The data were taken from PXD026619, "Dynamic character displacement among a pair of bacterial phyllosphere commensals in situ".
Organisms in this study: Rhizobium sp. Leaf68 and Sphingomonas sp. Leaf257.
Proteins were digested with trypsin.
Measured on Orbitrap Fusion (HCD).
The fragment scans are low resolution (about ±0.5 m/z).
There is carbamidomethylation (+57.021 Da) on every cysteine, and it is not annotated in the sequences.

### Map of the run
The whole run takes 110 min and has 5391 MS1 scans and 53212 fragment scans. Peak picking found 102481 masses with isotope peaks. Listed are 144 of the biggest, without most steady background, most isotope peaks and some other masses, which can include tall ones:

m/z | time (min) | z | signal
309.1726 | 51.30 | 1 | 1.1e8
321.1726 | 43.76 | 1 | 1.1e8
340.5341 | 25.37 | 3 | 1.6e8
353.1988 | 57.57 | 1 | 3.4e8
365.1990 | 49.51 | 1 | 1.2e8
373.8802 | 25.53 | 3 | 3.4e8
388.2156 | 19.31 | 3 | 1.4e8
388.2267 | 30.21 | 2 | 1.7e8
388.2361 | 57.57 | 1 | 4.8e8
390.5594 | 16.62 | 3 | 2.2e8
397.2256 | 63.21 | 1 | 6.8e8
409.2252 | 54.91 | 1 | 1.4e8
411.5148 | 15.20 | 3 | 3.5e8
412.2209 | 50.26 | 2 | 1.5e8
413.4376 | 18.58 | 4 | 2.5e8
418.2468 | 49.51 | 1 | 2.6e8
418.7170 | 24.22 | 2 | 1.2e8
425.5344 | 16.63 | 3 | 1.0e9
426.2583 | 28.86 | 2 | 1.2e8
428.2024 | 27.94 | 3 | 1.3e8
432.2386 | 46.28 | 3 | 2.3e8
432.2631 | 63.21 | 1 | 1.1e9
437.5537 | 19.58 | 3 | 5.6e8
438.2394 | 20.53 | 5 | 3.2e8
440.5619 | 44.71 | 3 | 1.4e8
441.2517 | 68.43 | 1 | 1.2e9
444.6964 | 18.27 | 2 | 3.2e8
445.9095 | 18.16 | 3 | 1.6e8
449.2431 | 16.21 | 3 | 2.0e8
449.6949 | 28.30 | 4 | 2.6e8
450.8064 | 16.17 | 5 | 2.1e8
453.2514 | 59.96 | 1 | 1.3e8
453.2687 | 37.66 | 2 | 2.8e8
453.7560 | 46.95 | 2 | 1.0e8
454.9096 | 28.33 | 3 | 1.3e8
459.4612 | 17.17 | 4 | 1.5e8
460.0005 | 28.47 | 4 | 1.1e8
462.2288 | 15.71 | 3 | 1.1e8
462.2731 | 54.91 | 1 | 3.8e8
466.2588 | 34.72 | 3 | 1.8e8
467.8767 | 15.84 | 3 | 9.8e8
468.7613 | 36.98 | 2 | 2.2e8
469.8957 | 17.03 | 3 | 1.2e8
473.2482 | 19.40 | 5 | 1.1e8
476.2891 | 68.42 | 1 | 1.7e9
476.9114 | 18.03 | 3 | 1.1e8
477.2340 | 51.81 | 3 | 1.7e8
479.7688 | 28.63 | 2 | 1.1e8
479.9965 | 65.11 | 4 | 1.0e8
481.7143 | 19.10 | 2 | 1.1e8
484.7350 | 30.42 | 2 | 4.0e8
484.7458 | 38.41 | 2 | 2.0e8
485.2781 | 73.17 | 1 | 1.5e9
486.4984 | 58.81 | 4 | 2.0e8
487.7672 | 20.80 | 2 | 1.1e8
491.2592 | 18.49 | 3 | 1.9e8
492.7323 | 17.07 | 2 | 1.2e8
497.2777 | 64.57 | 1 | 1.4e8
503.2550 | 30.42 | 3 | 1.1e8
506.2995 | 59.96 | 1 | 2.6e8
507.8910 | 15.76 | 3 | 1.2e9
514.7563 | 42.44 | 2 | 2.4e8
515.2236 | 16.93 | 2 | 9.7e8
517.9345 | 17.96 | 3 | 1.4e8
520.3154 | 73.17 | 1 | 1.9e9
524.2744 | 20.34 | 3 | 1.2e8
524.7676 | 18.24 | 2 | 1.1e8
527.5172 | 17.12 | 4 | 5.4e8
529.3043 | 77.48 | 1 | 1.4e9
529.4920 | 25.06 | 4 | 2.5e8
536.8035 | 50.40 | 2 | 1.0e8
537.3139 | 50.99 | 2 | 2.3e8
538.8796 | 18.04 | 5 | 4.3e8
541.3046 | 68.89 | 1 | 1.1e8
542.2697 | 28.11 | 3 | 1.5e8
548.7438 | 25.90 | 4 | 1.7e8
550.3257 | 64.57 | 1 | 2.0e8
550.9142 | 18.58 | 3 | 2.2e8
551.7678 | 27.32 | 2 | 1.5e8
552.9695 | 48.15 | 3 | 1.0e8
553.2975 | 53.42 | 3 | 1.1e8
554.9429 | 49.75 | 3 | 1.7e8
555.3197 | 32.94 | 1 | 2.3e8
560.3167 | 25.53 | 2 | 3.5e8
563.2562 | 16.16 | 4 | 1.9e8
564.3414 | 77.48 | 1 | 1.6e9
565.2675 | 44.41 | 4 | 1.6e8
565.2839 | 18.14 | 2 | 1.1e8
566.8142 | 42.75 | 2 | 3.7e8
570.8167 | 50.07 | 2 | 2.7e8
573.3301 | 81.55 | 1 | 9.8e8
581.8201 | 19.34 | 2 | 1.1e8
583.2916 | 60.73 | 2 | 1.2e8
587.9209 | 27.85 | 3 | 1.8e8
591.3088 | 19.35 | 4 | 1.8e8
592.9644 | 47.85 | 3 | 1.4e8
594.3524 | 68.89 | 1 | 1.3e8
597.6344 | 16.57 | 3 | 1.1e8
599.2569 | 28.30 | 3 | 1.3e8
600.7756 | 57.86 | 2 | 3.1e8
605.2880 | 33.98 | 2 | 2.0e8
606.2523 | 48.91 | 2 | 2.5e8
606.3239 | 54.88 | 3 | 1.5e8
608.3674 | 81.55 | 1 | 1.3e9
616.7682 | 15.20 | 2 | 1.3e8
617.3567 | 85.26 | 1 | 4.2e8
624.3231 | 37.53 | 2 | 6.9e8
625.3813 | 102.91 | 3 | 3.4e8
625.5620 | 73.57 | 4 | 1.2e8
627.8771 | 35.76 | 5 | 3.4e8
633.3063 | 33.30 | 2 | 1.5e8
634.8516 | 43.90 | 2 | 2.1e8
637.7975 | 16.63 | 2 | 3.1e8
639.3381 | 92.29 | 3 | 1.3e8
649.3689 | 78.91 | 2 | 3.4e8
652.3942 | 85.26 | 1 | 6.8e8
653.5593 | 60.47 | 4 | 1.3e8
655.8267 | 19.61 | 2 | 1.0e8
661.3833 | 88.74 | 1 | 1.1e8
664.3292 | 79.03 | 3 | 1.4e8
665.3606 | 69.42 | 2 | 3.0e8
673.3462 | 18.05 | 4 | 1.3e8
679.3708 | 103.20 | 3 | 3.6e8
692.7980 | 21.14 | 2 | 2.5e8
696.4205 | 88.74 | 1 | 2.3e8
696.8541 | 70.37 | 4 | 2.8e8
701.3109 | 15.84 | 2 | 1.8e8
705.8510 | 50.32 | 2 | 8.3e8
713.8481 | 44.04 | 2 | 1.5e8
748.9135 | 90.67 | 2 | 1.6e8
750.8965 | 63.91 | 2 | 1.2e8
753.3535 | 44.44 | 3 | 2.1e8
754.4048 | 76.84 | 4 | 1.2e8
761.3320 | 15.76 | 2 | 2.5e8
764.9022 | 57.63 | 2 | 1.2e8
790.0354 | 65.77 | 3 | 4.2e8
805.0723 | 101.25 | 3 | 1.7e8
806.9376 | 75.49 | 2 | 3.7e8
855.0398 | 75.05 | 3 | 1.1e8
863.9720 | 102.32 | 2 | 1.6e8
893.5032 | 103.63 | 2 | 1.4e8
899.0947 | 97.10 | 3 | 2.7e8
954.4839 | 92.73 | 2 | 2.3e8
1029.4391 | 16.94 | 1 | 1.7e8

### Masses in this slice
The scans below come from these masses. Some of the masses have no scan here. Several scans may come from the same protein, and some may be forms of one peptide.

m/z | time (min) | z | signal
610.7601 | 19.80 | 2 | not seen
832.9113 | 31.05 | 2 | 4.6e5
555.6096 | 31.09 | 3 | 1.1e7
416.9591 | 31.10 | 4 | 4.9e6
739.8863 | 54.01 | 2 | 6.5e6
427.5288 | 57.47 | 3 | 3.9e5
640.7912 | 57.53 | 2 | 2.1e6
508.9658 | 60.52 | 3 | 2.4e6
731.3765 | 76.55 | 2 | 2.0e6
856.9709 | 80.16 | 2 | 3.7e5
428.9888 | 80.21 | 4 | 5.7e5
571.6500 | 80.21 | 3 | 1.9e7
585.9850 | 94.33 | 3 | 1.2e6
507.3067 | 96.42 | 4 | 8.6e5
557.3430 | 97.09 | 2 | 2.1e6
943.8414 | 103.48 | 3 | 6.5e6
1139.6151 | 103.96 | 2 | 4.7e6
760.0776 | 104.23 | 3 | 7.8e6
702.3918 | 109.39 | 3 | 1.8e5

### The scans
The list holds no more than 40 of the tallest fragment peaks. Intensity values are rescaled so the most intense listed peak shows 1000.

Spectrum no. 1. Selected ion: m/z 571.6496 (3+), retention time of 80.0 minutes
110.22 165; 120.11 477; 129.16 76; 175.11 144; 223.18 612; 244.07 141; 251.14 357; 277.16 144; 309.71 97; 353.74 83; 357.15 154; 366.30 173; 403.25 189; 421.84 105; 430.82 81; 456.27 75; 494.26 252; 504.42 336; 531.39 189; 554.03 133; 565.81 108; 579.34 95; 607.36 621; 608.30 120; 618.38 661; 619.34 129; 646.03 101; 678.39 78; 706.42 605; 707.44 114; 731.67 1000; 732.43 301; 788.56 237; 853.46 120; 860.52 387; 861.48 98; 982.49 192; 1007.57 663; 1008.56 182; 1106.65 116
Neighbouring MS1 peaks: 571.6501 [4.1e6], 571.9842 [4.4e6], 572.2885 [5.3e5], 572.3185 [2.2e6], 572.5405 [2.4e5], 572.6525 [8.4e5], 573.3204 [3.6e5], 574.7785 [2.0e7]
Match: HIGDALVFELSKVER (almost certain, 99%)
Protein: Catalase (N4G62_00010, A0ABU5LKE7, Sphingomonas sanguinis)
Fragment ions: 120.11 -> immonium F, 175.11 -> y1, 223.18 -> a2, 251.14 -> b2, 309.71 -> y5^2, 353.74 -> b7^2, 366.30 -> y6^2, 403.25 -> y3, 421.84 -> y7-H2O^2, 430.82 -> y7^2, 494.26 -> b5, 504.42 -> y8^2, 531.39 -> y4, 554.03 -> y9^2, 565.81 -> prec-H2O^3, 579.34 -> a6, 607.36 -> b6, 608.30 -> b6 isotope, 618.38 -> y5, 619.34 -> y5 isotope, 646.03 -> y11^2, 678.39 -> a7, 706.42 -> b7, 707.44 -> b7 isotope, 731.67 -> y13^2 or y6, 788.56 -> y14^2, 853.46 -> b8, 860.52 -> y7, 861.48 -> y7 isotope, 982.49 -> b9, 1007.57 -> y8, 1008.56 -> y8 isotope, 1106.65 -> y9

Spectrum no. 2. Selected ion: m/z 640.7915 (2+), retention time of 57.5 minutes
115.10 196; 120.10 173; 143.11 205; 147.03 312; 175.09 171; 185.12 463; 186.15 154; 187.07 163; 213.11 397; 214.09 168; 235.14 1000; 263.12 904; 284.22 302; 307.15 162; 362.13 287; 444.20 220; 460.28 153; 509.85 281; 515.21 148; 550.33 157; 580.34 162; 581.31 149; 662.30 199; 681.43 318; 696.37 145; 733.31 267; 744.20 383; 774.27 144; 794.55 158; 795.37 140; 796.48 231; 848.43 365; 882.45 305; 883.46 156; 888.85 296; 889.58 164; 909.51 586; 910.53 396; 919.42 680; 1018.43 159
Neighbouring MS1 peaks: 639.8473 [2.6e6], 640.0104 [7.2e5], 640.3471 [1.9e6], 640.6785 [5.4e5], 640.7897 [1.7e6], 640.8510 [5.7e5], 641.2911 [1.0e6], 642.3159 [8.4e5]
Match: DFVADAFAHCK (almost certain, 99%)
Protein: Catalase (N4G62_00010, A0ABU5LKE7, Sphingomonas sanguinis)
Fragment ions: 120.10 -> immonium F, 147.03 -> y1, 235.14 -> a2, 263.12 -> b2, 307.15 -> y2, 362.13 -> b3, 444.20 -> y3, 460.28 -> y8^2, 509.85 -> y9^2, 515.21 -> y4, 662.30 -> y5, 733.31 -> y6, 848.43 -> y7, 919.42 -> y8, 1018.43 -> y9

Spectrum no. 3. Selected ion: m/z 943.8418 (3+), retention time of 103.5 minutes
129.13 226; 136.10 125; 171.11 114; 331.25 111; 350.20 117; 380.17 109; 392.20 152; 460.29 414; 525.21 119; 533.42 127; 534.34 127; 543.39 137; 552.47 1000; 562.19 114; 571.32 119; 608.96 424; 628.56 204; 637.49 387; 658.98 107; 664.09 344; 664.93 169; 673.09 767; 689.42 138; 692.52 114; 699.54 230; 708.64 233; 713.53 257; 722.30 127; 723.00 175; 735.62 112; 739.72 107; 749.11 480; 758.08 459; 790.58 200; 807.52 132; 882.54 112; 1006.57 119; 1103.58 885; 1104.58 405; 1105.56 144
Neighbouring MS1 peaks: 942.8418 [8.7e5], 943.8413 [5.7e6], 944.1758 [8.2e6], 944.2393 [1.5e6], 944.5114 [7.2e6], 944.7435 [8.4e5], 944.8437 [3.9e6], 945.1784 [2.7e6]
Match: QKIDGGPSVLYDAVAVLPSETGVAMLAK (almost certain, 99%)
Protein: Catalase (N4G62_00010, A0ABU5LKE7, Sphingomonas sanguinis)
Fragment ions: 129.13 -> b2^2 or y1-H2O, 136.10 -> immonium Y, 331.25 -> y3, 392.20 -> b8^2, 460.29 -> y9^2, 533.42 -> y5, 552.47 -> y11^2, 608.96 -> y12^2, 637.49 -> b12^2, 673.09 -> b13^2, 689.42 -> y7, 713.53 -> b14-H2O^2, 722.30 -> b14^2, 749.11 -> b15-H2O^2, 758.08 -> b15^2, 790.58 -> y8, 807.52 -> b16^2, 882.54 -> b9, 1006.57 -> y10, 1103.58 -> y11, 1104.58 -> y11 isotope

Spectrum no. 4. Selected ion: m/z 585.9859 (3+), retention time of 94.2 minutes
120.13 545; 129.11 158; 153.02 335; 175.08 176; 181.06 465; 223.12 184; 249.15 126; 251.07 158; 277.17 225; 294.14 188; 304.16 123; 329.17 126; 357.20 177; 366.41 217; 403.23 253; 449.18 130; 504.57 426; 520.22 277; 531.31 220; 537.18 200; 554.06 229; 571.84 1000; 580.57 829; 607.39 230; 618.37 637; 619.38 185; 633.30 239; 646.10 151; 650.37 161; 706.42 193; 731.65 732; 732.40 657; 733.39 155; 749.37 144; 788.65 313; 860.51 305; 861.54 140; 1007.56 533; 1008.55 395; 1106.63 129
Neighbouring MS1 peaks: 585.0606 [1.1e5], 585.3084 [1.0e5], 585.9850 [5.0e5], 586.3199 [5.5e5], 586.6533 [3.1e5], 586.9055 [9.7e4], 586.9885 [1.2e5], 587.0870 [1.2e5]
Relative to scan 1, this peptide measures about 43.01 Da heavier. Recurring here: scan 1's y5, y7, y8, y8^2, y9, y9^2, y11^2 and y14^2. Shifted by that mass: scan 1's b2 to 294.14, b5 to 537.18, b6 to 650.37, b7 to 749.37.
Match: [+43.0058]-HIGDALVFELSKVER (about even, 55%)
Protein: Catalase (N4G62_00010, A0ABU5LKE7, Sphingomonas sanguinis), if the peptide is right
Fragment ions: 120.13 -> immonium F, 153.02 -> a1, 175.08 -> y1, 181.06 -> b1, 277.17 -> b2-NH3, 294.14 -> b2, 304.16 -> y2, 366.41 -> y6^2 or b7-H2O^2, 403.23 -> y3, 449.18 -> b8^2 or b4-NH3, 504.57 -> y8^2, 531.31 -> y4, 537.18 -> b5, 554.06 -> y9^2, 618.37 -> y5, 619.38 -> y5 isotope, 633.30 -> b6-NH3, 646.10 -> y11^2, 650.37 -> b6, 731.65 -> y13^2 or y6, 749.37 -> b7, 788.65 -> y14^2, 860.51 -> y7, 861.54 -> y7 isotope, 1007.56 -> y8, 1008.55 -> y8 isotope, 1106.63 -> y9

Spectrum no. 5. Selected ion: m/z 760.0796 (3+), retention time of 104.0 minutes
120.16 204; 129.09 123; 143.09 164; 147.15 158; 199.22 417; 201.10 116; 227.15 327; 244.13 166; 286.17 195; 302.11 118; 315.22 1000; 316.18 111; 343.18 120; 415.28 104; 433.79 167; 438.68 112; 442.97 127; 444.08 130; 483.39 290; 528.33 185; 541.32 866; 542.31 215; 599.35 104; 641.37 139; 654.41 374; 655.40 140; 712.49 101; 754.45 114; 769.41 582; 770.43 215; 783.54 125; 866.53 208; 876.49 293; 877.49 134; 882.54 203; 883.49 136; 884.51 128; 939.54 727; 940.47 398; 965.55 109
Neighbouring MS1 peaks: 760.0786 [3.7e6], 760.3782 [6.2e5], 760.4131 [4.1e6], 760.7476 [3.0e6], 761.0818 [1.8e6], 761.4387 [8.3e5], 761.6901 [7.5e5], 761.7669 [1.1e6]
Match: LIDEGLAATVADGLGLDLPEPAK (almost certain, 99%)
Protein: Catalase (N4G62_00010, A0ABU5LKE7, Sphingomonas sanguinis)
Fragment ions: 129.09 -> y1-H2O, 147.15 -> y1, 199.22 -> a2, 201.10 -> y2-NH3, 227.15 -> b2, 315.22 -> y3, 528.33 -> b5, 541.32 -> y5, 542.31 -> y5 isotope, 641.37 -> b6, 654.41 -> y6, 655.40 -> y6 isotope, 712.49 -> b7, 754.45 -> prec-H2O^3, 769.41 -> y7, 770.43 -> y7 isotope, 783.54 -> b8, 866.53 -> b9-H2O, 882.54 -> y8, 883.49 -> y8 isotope, 939.54 -> y9, 940.47 -> y9 isotope, 965.55 -> b10-H2O

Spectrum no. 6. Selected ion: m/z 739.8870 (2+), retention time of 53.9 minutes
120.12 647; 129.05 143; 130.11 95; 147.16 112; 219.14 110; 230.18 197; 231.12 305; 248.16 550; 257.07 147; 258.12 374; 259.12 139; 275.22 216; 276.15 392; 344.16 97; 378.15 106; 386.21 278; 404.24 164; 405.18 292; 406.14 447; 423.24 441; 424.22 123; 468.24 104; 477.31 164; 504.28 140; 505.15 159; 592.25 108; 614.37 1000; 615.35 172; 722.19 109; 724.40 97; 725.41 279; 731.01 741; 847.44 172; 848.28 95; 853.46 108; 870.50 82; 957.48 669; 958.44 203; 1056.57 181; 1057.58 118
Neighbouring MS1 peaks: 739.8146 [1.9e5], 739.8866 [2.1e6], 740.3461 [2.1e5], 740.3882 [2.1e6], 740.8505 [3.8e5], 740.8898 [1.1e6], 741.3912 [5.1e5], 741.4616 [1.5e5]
Match: QFFVSQQPIEQK (almost certain, 99%)
Protein: Catalase (N4G62_00010, A0ABU5LKE7, Sphingomonas sanguinis)
Fragment ions: 120.12 -> immonium F, 129.05 -> y1-H2O, 147.16 -> y1, 248.16 -> a2, 258.12 -> b2-H2O, 275.22 -> y2, 276.15 -> b2, 386.21 -> y3-H2O, 404.24 -> y3, 405.18 -> b3-H2O, 406.14 -> b3-NH3, 423.24 -> b3, 424.22 -> b3 isotope, 504.28 -> b4-H2O, 505.15 -> b4-NH3, 592.25 -> b5-NH3, 614.37 -> y5, 615.35 -> y5 isotope, 724.40 -> y6-H2O, 725.41 -> y6-NH3, 731.01 -> prec-H2O^2, 847.44 -> b7-H2O, 848.28 -> b7-H2O isotope, 853.46 -> y7-NH3, 870.50 -> y7, 957.48 -> y8, 958.44 -> y8 isotope, 1056.57 -> y9

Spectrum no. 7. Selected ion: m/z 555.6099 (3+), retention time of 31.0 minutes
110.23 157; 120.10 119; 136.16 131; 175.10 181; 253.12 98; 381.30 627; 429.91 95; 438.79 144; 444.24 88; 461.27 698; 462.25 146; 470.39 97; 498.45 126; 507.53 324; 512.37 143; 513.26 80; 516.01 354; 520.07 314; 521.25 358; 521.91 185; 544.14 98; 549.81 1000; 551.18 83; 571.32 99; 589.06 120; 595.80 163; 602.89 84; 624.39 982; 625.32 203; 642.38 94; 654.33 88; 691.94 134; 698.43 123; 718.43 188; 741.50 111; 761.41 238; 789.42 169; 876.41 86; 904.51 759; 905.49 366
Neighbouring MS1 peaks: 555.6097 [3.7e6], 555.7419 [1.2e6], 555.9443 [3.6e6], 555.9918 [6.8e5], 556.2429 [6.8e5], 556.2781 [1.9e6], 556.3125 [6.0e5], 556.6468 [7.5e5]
Match: IRAETFADHYSQAR (almost certain, 99%)
Protein: Catalase (N4G62_00010, A0ABU5LKE7, Sphingomonas sanguinis)
Fragment ions: 110.23 -> immonium H, 120.10 -> immonium F, 136.16 -> immonium Y, 175.10 -> y1, 253.12 -> b2-NH3, 381.30 -> y6^2, 429.91 -> y7-H2O^2, 438.79 -> y7^2, 461.27 -> y4, 462.25 -> y4 isotope, 470.39 -> b4, 521.25 -> b9^2, 549.81 -> prec-H2O^3, 571.32 -> b5, 602.89 -> b10^2, 624.39 -> y5, 625.32 -> y5 isotope, 698.43 -> y12^2, 718.43 -> b6, 761.41 -> y6, 789.42 -> b7, 876.41 -> y7, 904.51 -> b8, 905.49 -> b8 isotope

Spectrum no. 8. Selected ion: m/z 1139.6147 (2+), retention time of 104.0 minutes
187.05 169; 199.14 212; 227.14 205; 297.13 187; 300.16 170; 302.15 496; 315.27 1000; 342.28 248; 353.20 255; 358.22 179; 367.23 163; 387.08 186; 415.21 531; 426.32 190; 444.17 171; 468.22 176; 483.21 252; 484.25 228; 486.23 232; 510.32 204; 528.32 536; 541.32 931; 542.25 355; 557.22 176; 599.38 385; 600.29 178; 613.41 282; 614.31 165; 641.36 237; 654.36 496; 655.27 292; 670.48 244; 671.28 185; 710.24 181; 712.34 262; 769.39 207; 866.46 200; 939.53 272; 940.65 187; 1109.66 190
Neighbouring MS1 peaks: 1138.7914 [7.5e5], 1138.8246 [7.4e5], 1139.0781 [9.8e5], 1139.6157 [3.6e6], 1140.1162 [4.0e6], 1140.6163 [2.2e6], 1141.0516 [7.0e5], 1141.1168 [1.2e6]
Same neutral mass as scan 5, at another charge and at about the same time. Shared peaks include that scan's b5, b6, b7, y3, y5, y6, y7 and y9.
Match: LIDEGLAATVADGLGLDLPEPAK (almost certain, 99%)
Protein: Catalase (N4G62_00010, A0ABU5LKE7, Sphingomonas sanguinis)
Fragment ions: 199.14 -> a2, 227.14 -> b2, 297.13 -> y3-H2O, 315.27 -> y3, 342.28 -> b3, 426.32 -> y4-H2O, 444.17 -> y4, 510.32 -> b5-H2O, 528.32 -> b5, 541.32 -> y5, 542.25 -> y5 isotope, 613.41 -> a6, 641.36 -> b6, 654.36 -> y6, 712.34 -> b7, 769.39 -> y7, 866.46 -> b9-H2O, 939.53 -> y9, 940.65 -> y9 isotope, 1109.66 -> y11

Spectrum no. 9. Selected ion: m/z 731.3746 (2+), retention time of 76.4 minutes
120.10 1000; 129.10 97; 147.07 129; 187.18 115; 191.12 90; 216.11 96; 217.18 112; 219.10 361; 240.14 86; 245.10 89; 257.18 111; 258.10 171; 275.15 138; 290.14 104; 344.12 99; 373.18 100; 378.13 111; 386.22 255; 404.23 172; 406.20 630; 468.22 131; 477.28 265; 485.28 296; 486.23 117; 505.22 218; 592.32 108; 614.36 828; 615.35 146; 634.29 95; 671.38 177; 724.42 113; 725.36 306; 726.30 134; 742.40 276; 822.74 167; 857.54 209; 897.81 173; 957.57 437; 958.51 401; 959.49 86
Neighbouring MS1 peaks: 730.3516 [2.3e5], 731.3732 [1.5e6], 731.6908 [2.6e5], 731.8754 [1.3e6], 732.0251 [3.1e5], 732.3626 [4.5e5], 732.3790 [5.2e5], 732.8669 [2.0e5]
Against scan 6, the neutral mass is about 17.02 Da lighter. The peaks in common include that scan's y1, y2, y3, y5 and y8. Moved by the same mass: scan 6's b3 to 406.20.
Match: [-17.0265]-QFFVSQQPIEQK (almost certain, 99%)
Protein: Catalase (N4G62_00010, A0ABU5LKE7, Sphingomonas sanguinis)
Fragment ions: 120.10 -> immonium F, 129.10 -> y1-H2O, 147.07 -> y1, 257.18 -> y2-H2O, 258.10 -> y2-NH3, 275.15 -> y2, 378.13 -> a3, 386.22 -> y3-H2O, 404.23 -> y3, 406.20 -> b3, 477.28 -> a4, 505.22 -> b4, 592.32 -> b5, 614.36 -> y5, 615.35 -> y5 isotope, 724.42 -> y6-H2O, 725.36 -> y6-NH3, 726.30 -> y6-NH3 isotope, 742.40 -> y6, 957.57 -> y8

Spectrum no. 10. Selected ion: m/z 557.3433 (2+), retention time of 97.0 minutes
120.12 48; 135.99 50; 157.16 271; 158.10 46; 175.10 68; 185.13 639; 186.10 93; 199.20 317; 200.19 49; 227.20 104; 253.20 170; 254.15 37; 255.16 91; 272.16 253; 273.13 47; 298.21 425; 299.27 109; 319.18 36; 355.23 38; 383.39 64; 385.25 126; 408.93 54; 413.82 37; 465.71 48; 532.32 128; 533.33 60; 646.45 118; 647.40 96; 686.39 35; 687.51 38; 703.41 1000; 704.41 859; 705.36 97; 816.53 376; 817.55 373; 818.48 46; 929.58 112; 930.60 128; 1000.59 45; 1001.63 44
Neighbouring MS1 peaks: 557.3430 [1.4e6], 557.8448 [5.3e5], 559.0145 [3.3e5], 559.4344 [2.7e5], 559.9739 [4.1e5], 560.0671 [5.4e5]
Match: LALIGNFLPR (more likely than not, 80%); else IALIGNFLPR (less likely, 20%)
The I/L forms fit the peaks equally well.
Protein: Glycosyltransferase (HKX05_10345, A0A7Y7QXK7, Sphingomonas sanguinis)
Fragment ions for the leading candidate: 120.12 -> immonium F, 157.16 -> a2, 175.10 -> y1, 185.13 -> b2, 255.16 -> y2-NH3, 272.16 -> y2, 298.21 -> b3, 383.39 -> a4, 385.25 -> y3, 408.93 -> y7^2, 532.32 -> y4, 533.33 -> y4 isotope, 646.45 -> y5, 686.39 -> y6-NH3, 703.41 -> y6, 816.53 -> y7, 929.58 -> y8, 1000.59 -> y9

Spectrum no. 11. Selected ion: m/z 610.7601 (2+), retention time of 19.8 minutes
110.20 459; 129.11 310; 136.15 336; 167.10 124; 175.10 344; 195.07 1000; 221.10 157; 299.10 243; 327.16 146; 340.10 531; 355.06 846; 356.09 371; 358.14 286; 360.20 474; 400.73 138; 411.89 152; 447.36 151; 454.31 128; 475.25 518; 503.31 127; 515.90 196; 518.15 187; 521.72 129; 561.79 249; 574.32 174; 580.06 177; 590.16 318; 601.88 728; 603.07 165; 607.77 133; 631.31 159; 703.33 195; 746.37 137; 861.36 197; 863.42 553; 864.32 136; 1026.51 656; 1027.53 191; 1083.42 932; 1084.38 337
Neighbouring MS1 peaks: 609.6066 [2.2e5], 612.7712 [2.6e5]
Match: HGYCIDDNAR (almost certain, 99%)
Protein: Glycosyltransferase (HKX05_10345, A0A7Y7QXK7, Sphingomonas sanguinis)
Fragment ions: 136.15 -> immonium Y, 167.10 -> a2, 175.10 -> y1, 195.07 -> b2, 340.10 -> b3-H2O, 358.14 -> b3, 360.20 -> y3, 475.25 -> y4, 518.15 -> b4, 590.16 -> y5, 601.88 -> prec-H2O^2, 631.31 -> b5, 703.33 -> y6, 746.37 -> b6, 861.36 -> b7, 863.42 -> y7, 864.32 -> y7 isotope, 1026.51 -> y8, 1027.53 -> y8 isotope, 1083.42 -> y9, 1084.38 -> y9 isotope

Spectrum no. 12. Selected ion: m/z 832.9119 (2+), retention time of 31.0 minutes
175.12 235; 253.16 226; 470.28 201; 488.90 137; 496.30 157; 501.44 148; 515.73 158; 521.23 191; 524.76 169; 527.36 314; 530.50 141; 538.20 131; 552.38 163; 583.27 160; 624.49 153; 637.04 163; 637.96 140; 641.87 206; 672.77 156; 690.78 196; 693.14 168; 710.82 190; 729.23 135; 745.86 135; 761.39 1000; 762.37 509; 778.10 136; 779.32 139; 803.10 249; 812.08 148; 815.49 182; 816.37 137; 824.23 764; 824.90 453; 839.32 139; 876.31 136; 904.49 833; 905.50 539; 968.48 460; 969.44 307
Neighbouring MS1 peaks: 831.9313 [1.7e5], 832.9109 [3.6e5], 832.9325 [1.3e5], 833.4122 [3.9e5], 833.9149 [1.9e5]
Same neutral mass as scan 7, in a different charge state and at about the same time. Recurring here: that scan's b4, b8, y1, y5, y6 and y7.
Match: IRAETFADHYSQAR (highly likely, 90%)
Protein: Catalase (N4G62_00010, A0ABU5LKE7, Sphingomonas sanguinis)
Fragment ions: 175.12 -> y1, 253.16 -> b2-NH3, 470.28 -> b4, 624.49 -> y5, 761.39 -> y6, 762.37 -> y6 isotope, 824.23 -> prec-H2O^2, 876.31 -> y7, 904.49 -> b8, 905.50 -> b8 isotope

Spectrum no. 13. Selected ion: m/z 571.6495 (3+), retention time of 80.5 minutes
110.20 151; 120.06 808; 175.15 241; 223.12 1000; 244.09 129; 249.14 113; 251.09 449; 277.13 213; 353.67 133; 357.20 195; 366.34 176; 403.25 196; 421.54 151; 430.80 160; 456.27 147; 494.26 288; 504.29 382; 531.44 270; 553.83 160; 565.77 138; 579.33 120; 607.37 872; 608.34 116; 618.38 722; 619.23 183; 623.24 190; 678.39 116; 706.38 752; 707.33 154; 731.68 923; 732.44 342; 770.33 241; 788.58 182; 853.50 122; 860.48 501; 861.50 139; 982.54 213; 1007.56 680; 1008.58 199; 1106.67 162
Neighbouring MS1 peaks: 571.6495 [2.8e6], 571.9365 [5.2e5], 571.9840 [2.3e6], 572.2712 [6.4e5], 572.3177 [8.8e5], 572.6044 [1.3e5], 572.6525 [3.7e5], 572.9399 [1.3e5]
Same precursor as scan 1 and at about the same time. Shared peaks include scan 1's y6^2, y7, y7^2, y8, y8^2, y9, y9^2 and y14^2.
Match: HIGDALVFELSKVER (almost certain, 99%)
Protein: Catalase (N4G62_00010, A0ABU5LKE7, Sphingomonas sanguinis)
Fragment ions: 120.06 -> immonium F, 175.15 -> y1, 223.12 -> a2, 251.09 -> b2, 353.67 -> b7^2, 366.34 -> y6^2, 403.25 -> y3, 430.80 -> y7^2, 494.26 -> b5, 504.29 -> y8^2, 531.44 -> y4, 553.83 -> y9^2, 565.77 -> prec-H2O^3, 579.33 -> a6, 607.37 -> b6, 608.34 -> b6 isotope, 618.38 -> y5, 619.23 -> y5 isotope, 706.38 -> b7, 707.33 -> b7 isotope, 731.68 -> y13^2 or y6, 770.33 -> b14^2, 788.58 -> y14^2, 853.50 -> b8, 860.48 -> y7, 861.50 -> y7 isotope, 982.54 -> b9, 1007.56 -> y8, 1008.58 -> y8 isotope, 1106.67 -> y9

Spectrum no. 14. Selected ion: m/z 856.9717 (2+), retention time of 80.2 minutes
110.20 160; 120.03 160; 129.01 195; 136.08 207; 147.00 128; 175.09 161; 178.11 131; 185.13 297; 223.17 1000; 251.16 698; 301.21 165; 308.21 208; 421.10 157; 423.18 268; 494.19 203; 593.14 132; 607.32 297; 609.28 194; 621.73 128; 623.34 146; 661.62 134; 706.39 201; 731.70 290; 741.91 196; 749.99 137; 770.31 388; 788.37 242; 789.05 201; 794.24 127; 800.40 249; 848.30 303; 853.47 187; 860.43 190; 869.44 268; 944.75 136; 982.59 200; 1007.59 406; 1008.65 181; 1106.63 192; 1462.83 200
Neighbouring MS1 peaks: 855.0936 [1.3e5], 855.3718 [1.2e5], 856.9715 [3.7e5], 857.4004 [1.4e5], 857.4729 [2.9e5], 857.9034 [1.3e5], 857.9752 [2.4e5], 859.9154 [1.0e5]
Same neutral mass as scan 1, at another charge and at about the same time. Shared peaks include scan 1's b7, b8, b9, y1, y7, y8, y9 and y14^2.
Match: HIGDALVFELSKVER (almost certain, 99%)
Protein: Catalase (N4G62_00010, A0ABU5LKE7, Sphingomonas sanguinis)
Fragment ions: 120.03 -> immonium F, 175.09 -> y1, 223.17 -> a2, 251.16 -> b2, 308.21 -> b3, 423.18 -> b4, 494.19 -> b5, 607.32 -> b6, 706.39 -> b7, 770.31 -> b14^2, 788.37 -> y14^2, 848.30 -> prec-H2O^2, 853.47 -> b8, 860.43 -> y7, 982.59 -> b9, 1007.59 -> y8, 1008.65 -> y8 isotope, 1106.63 -> y9, 1462.83 -> y13

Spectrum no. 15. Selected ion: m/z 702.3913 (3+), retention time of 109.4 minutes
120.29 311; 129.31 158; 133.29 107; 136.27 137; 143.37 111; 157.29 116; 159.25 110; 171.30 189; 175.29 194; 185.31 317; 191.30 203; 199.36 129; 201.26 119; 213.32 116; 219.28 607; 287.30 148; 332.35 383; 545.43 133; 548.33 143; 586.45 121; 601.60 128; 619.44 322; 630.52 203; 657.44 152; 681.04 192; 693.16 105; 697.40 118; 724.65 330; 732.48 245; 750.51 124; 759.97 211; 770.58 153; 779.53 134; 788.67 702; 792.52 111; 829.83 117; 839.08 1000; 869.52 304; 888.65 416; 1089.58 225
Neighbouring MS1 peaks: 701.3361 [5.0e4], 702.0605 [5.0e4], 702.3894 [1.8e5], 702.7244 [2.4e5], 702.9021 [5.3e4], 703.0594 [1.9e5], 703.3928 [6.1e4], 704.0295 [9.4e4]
Match: none found

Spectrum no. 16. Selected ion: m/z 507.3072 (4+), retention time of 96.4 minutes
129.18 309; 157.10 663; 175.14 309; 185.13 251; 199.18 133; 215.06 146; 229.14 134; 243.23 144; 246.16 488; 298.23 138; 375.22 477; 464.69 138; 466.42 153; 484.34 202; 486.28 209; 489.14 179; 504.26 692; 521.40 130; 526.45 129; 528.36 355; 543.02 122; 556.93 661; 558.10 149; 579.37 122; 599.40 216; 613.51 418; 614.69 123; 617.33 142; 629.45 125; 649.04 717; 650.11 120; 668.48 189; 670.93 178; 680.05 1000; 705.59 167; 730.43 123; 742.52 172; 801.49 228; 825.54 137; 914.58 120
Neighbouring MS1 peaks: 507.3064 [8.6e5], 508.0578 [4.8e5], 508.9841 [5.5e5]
Match: AILEKLPPLHLALLEEAR (almost certain, 99%)
Protein: Glycosyltransferase (HKX05_10345, A0A7Y7QXK7, Sphingomonas sanguinis)
Fragment ions: 157.10 -> y1-H2O or a2, 175.14 -> y1, 185.13 -> b2, 229.14 -> y2-NH3, 246.16 -> y2, 298.23 -> b3, 375.22 -> y3, 486.28 -> y4-H2O, 504.26 -> y4, 526.45 -> y9^2, 556.93 -> b10^2, 599.40 -> y5-H2O, 613.51 -> b11^2, 617.33 -> y5, 649.04 -> b12^2, 668.48 -> b6, 670.93 -> y12-H2O^2, 680.05 -> y12^2, 705.59 -> b13^2, 730.43 -> y6, 801.49 -> y7, 914.58 -> y8

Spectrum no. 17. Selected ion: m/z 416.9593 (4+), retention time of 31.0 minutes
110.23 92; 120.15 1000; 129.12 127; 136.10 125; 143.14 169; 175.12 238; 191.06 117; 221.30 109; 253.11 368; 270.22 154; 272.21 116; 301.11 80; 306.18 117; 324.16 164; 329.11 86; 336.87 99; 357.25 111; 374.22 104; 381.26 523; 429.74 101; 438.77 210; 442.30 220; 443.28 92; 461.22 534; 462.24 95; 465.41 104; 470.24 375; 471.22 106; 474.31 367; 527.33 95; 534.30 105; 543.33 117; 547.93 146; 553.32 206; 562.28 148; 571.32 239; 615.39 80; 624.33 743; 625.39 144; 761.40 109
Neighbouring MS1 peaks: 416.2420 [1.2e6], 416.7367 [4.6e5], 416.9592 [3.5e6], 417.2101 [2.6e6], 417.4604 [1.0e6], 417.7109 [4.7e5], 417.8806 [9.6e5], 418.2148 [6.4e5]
Same neutral mass as scan 7, in a different charge state and at about the same time. Shared peaks include scan 7's b4, b5, y1, y4, y5, y6, y6^2 and y7^2.
Match: IRAETFADHYSQAR (almost certain, 99%)
Protein: Catalase (N4G62_00010, A0ABU5LKE7, Sphingomonas sanguinis)
Fragment ions: 120.15 -> immonium F, 136.10 -> immonium Y, 175.12 -> y1, 270.22 -> b2, 324.16 -> b3-NH3, 374.22 -> y3, 381.26 -> y6^2, 438.77 -> y7^2, 442.30 -> a4 or y11^3, 461.22 -> y4, 462.24 -> y4 isotope, 470.24 -> b4, 471.22 -> b4 isotope, 474.31 -> y8^2, 543.33 -> a5, 547.93 -> y9^2, 553.32 -> b5-H2O, 571.32 -> b5, 624.33 -> y5, 625.39 -> y5 isotope, 761.40 -> y6

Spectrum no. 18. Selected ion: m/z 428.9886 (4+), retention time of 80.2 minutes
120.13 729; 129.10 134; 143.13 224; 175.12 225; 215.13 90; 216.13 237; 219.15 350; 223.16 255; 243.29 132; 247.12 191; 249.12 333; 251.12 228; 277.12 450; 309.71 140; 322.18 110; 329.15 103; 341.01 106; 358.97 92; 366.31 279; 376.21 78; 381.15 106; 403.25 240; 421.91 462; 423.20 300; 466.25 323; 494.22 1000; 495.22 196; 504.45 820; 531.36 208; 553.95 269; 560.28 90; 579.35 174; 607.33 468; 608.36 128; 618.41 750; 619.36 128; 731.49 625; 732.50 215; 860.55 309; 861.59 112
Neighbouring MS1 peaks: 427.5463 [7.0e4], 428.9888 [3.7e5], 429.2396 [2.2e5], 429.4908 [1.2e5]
The same neutral mass as scan 13, at another charge and at about the same time. Shared peaks include scan 13's y1, y3, y4, y5, y6^2, y7, y8^2 and y9^2.
Match: HIGDALVFELSKVER (almost certain, 99%)
Protein: Catalase (N4G62_00010, A0ABU5LKE7, Sphingomonas sanguinis)
Fragment ions: 120.13 -> immonium F, 175.12 -> y1, 223.16 -> a2, 251.12 -> b2, 309.71 -> y5^2, 366.31 -> y6^2, 403.25 -> y3, 423.20 -> b4, 466.25 -> a5, 494.22 -> b5, 495.22 -> b5 isotope, 504.45 -> y8^2, 531.36 -> y4, 553.95 -> y9^2, 579.35 -> a6, 607.33 -> b6, 608.36 -> b6 isotope, 618.41 -> y5, 619.36 -> y5 isotope, 731.49 -> y6, 732.50 -> y6 isotope, 860.55 -> y7, 861.59 -> y7 isotope

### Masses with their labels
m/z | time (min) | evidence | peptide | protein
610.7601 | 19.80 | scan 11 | HGYCIDDNAR | Glycosyltransferase (A0A7Y7QXK7)
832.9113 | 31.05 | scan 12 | IRAETFADHYSQAR | Catalase (A0ABU5LKE7)
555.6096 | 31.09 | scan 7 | IRAETFADHYSQAR | Catalase (A0ABU5LKE7)
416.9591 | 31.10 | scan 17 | IRAETFADHYSQAR | Catalase (A0ABU5LKE7)
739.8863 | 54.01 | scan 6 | QFFVSQQPIEQK | Catalase (A0ABU5LKE7)
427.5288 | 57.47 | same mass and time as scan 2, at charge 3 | DFVADAFAHCK | Catalase (A0ABU5LKE7)
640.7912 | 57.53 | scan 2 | DFVADAFAHCK | Catalase (A0ABU5LKE7)
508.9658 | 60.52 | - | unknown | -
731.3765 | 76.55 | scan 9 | [-17.0265]-QFFVSQQPIEQK | Catalase (A0ABU5LKE7)
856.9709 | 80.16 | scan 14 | HIGDALVFELSKVER | Catalase (A0ABU5LKE7)
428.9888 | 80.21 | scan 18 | HIGDALVFELSKVER | Catalase (A0ABU5LKE7)
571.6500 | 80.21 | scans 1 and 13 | HIGDALVFELSKVER | Catalase (A0ABU5LKE7)
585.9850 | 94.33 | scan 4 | [+43.0058]-HIGDALVFELSKVER (uncertain) | Catalase (A0ABU5LKE7), if the peptide is right
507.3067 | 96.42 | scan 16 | AILEKLPPLHLALLEEAR | Glycosyltransferase (A0A7Y7QXK7)
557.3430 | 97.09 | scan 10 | LALIGNFLPR (I or L uncertain) | Glycosyltransferase (A0A7Y7QXK7)
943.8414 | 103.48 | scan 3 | QKIDGGPSVLYDAVAVLPSETGVAMLAK | Catalase (A0ABU5LKE7)
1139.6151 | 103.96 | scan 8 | LIDEGLAATVADGLGLDLPEPAK | Catalase (A0ABU5LKE7)
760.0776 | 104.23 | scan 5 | LIDEGLAATVADGLGLDLPEPAK | Catalase (A0ABU5LKE7)
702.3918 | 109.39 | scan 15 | unknown | -

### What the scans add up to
- Scans 1, 2, 3, 5, 6, 7, 8, 9, 12, 13, 14, 17 and 18: 6 peptides of Catalase (N4G62_00010, A0ABU5LKE7, Sphingomonas sanguinis). These scans cover residues 467-507, 520-542, 620-647 and 653-663 of its 726 residues. Scan 4 may belong here too.
- Scans 10, 11 and 16: 3 peptides of Glycosyltransferase (HKX05_10345, A0A7Y7QXK7, Sphingomonas sanguinis). These scans cover residues 12-21, 432-441 and 564-581 of its 756 residues.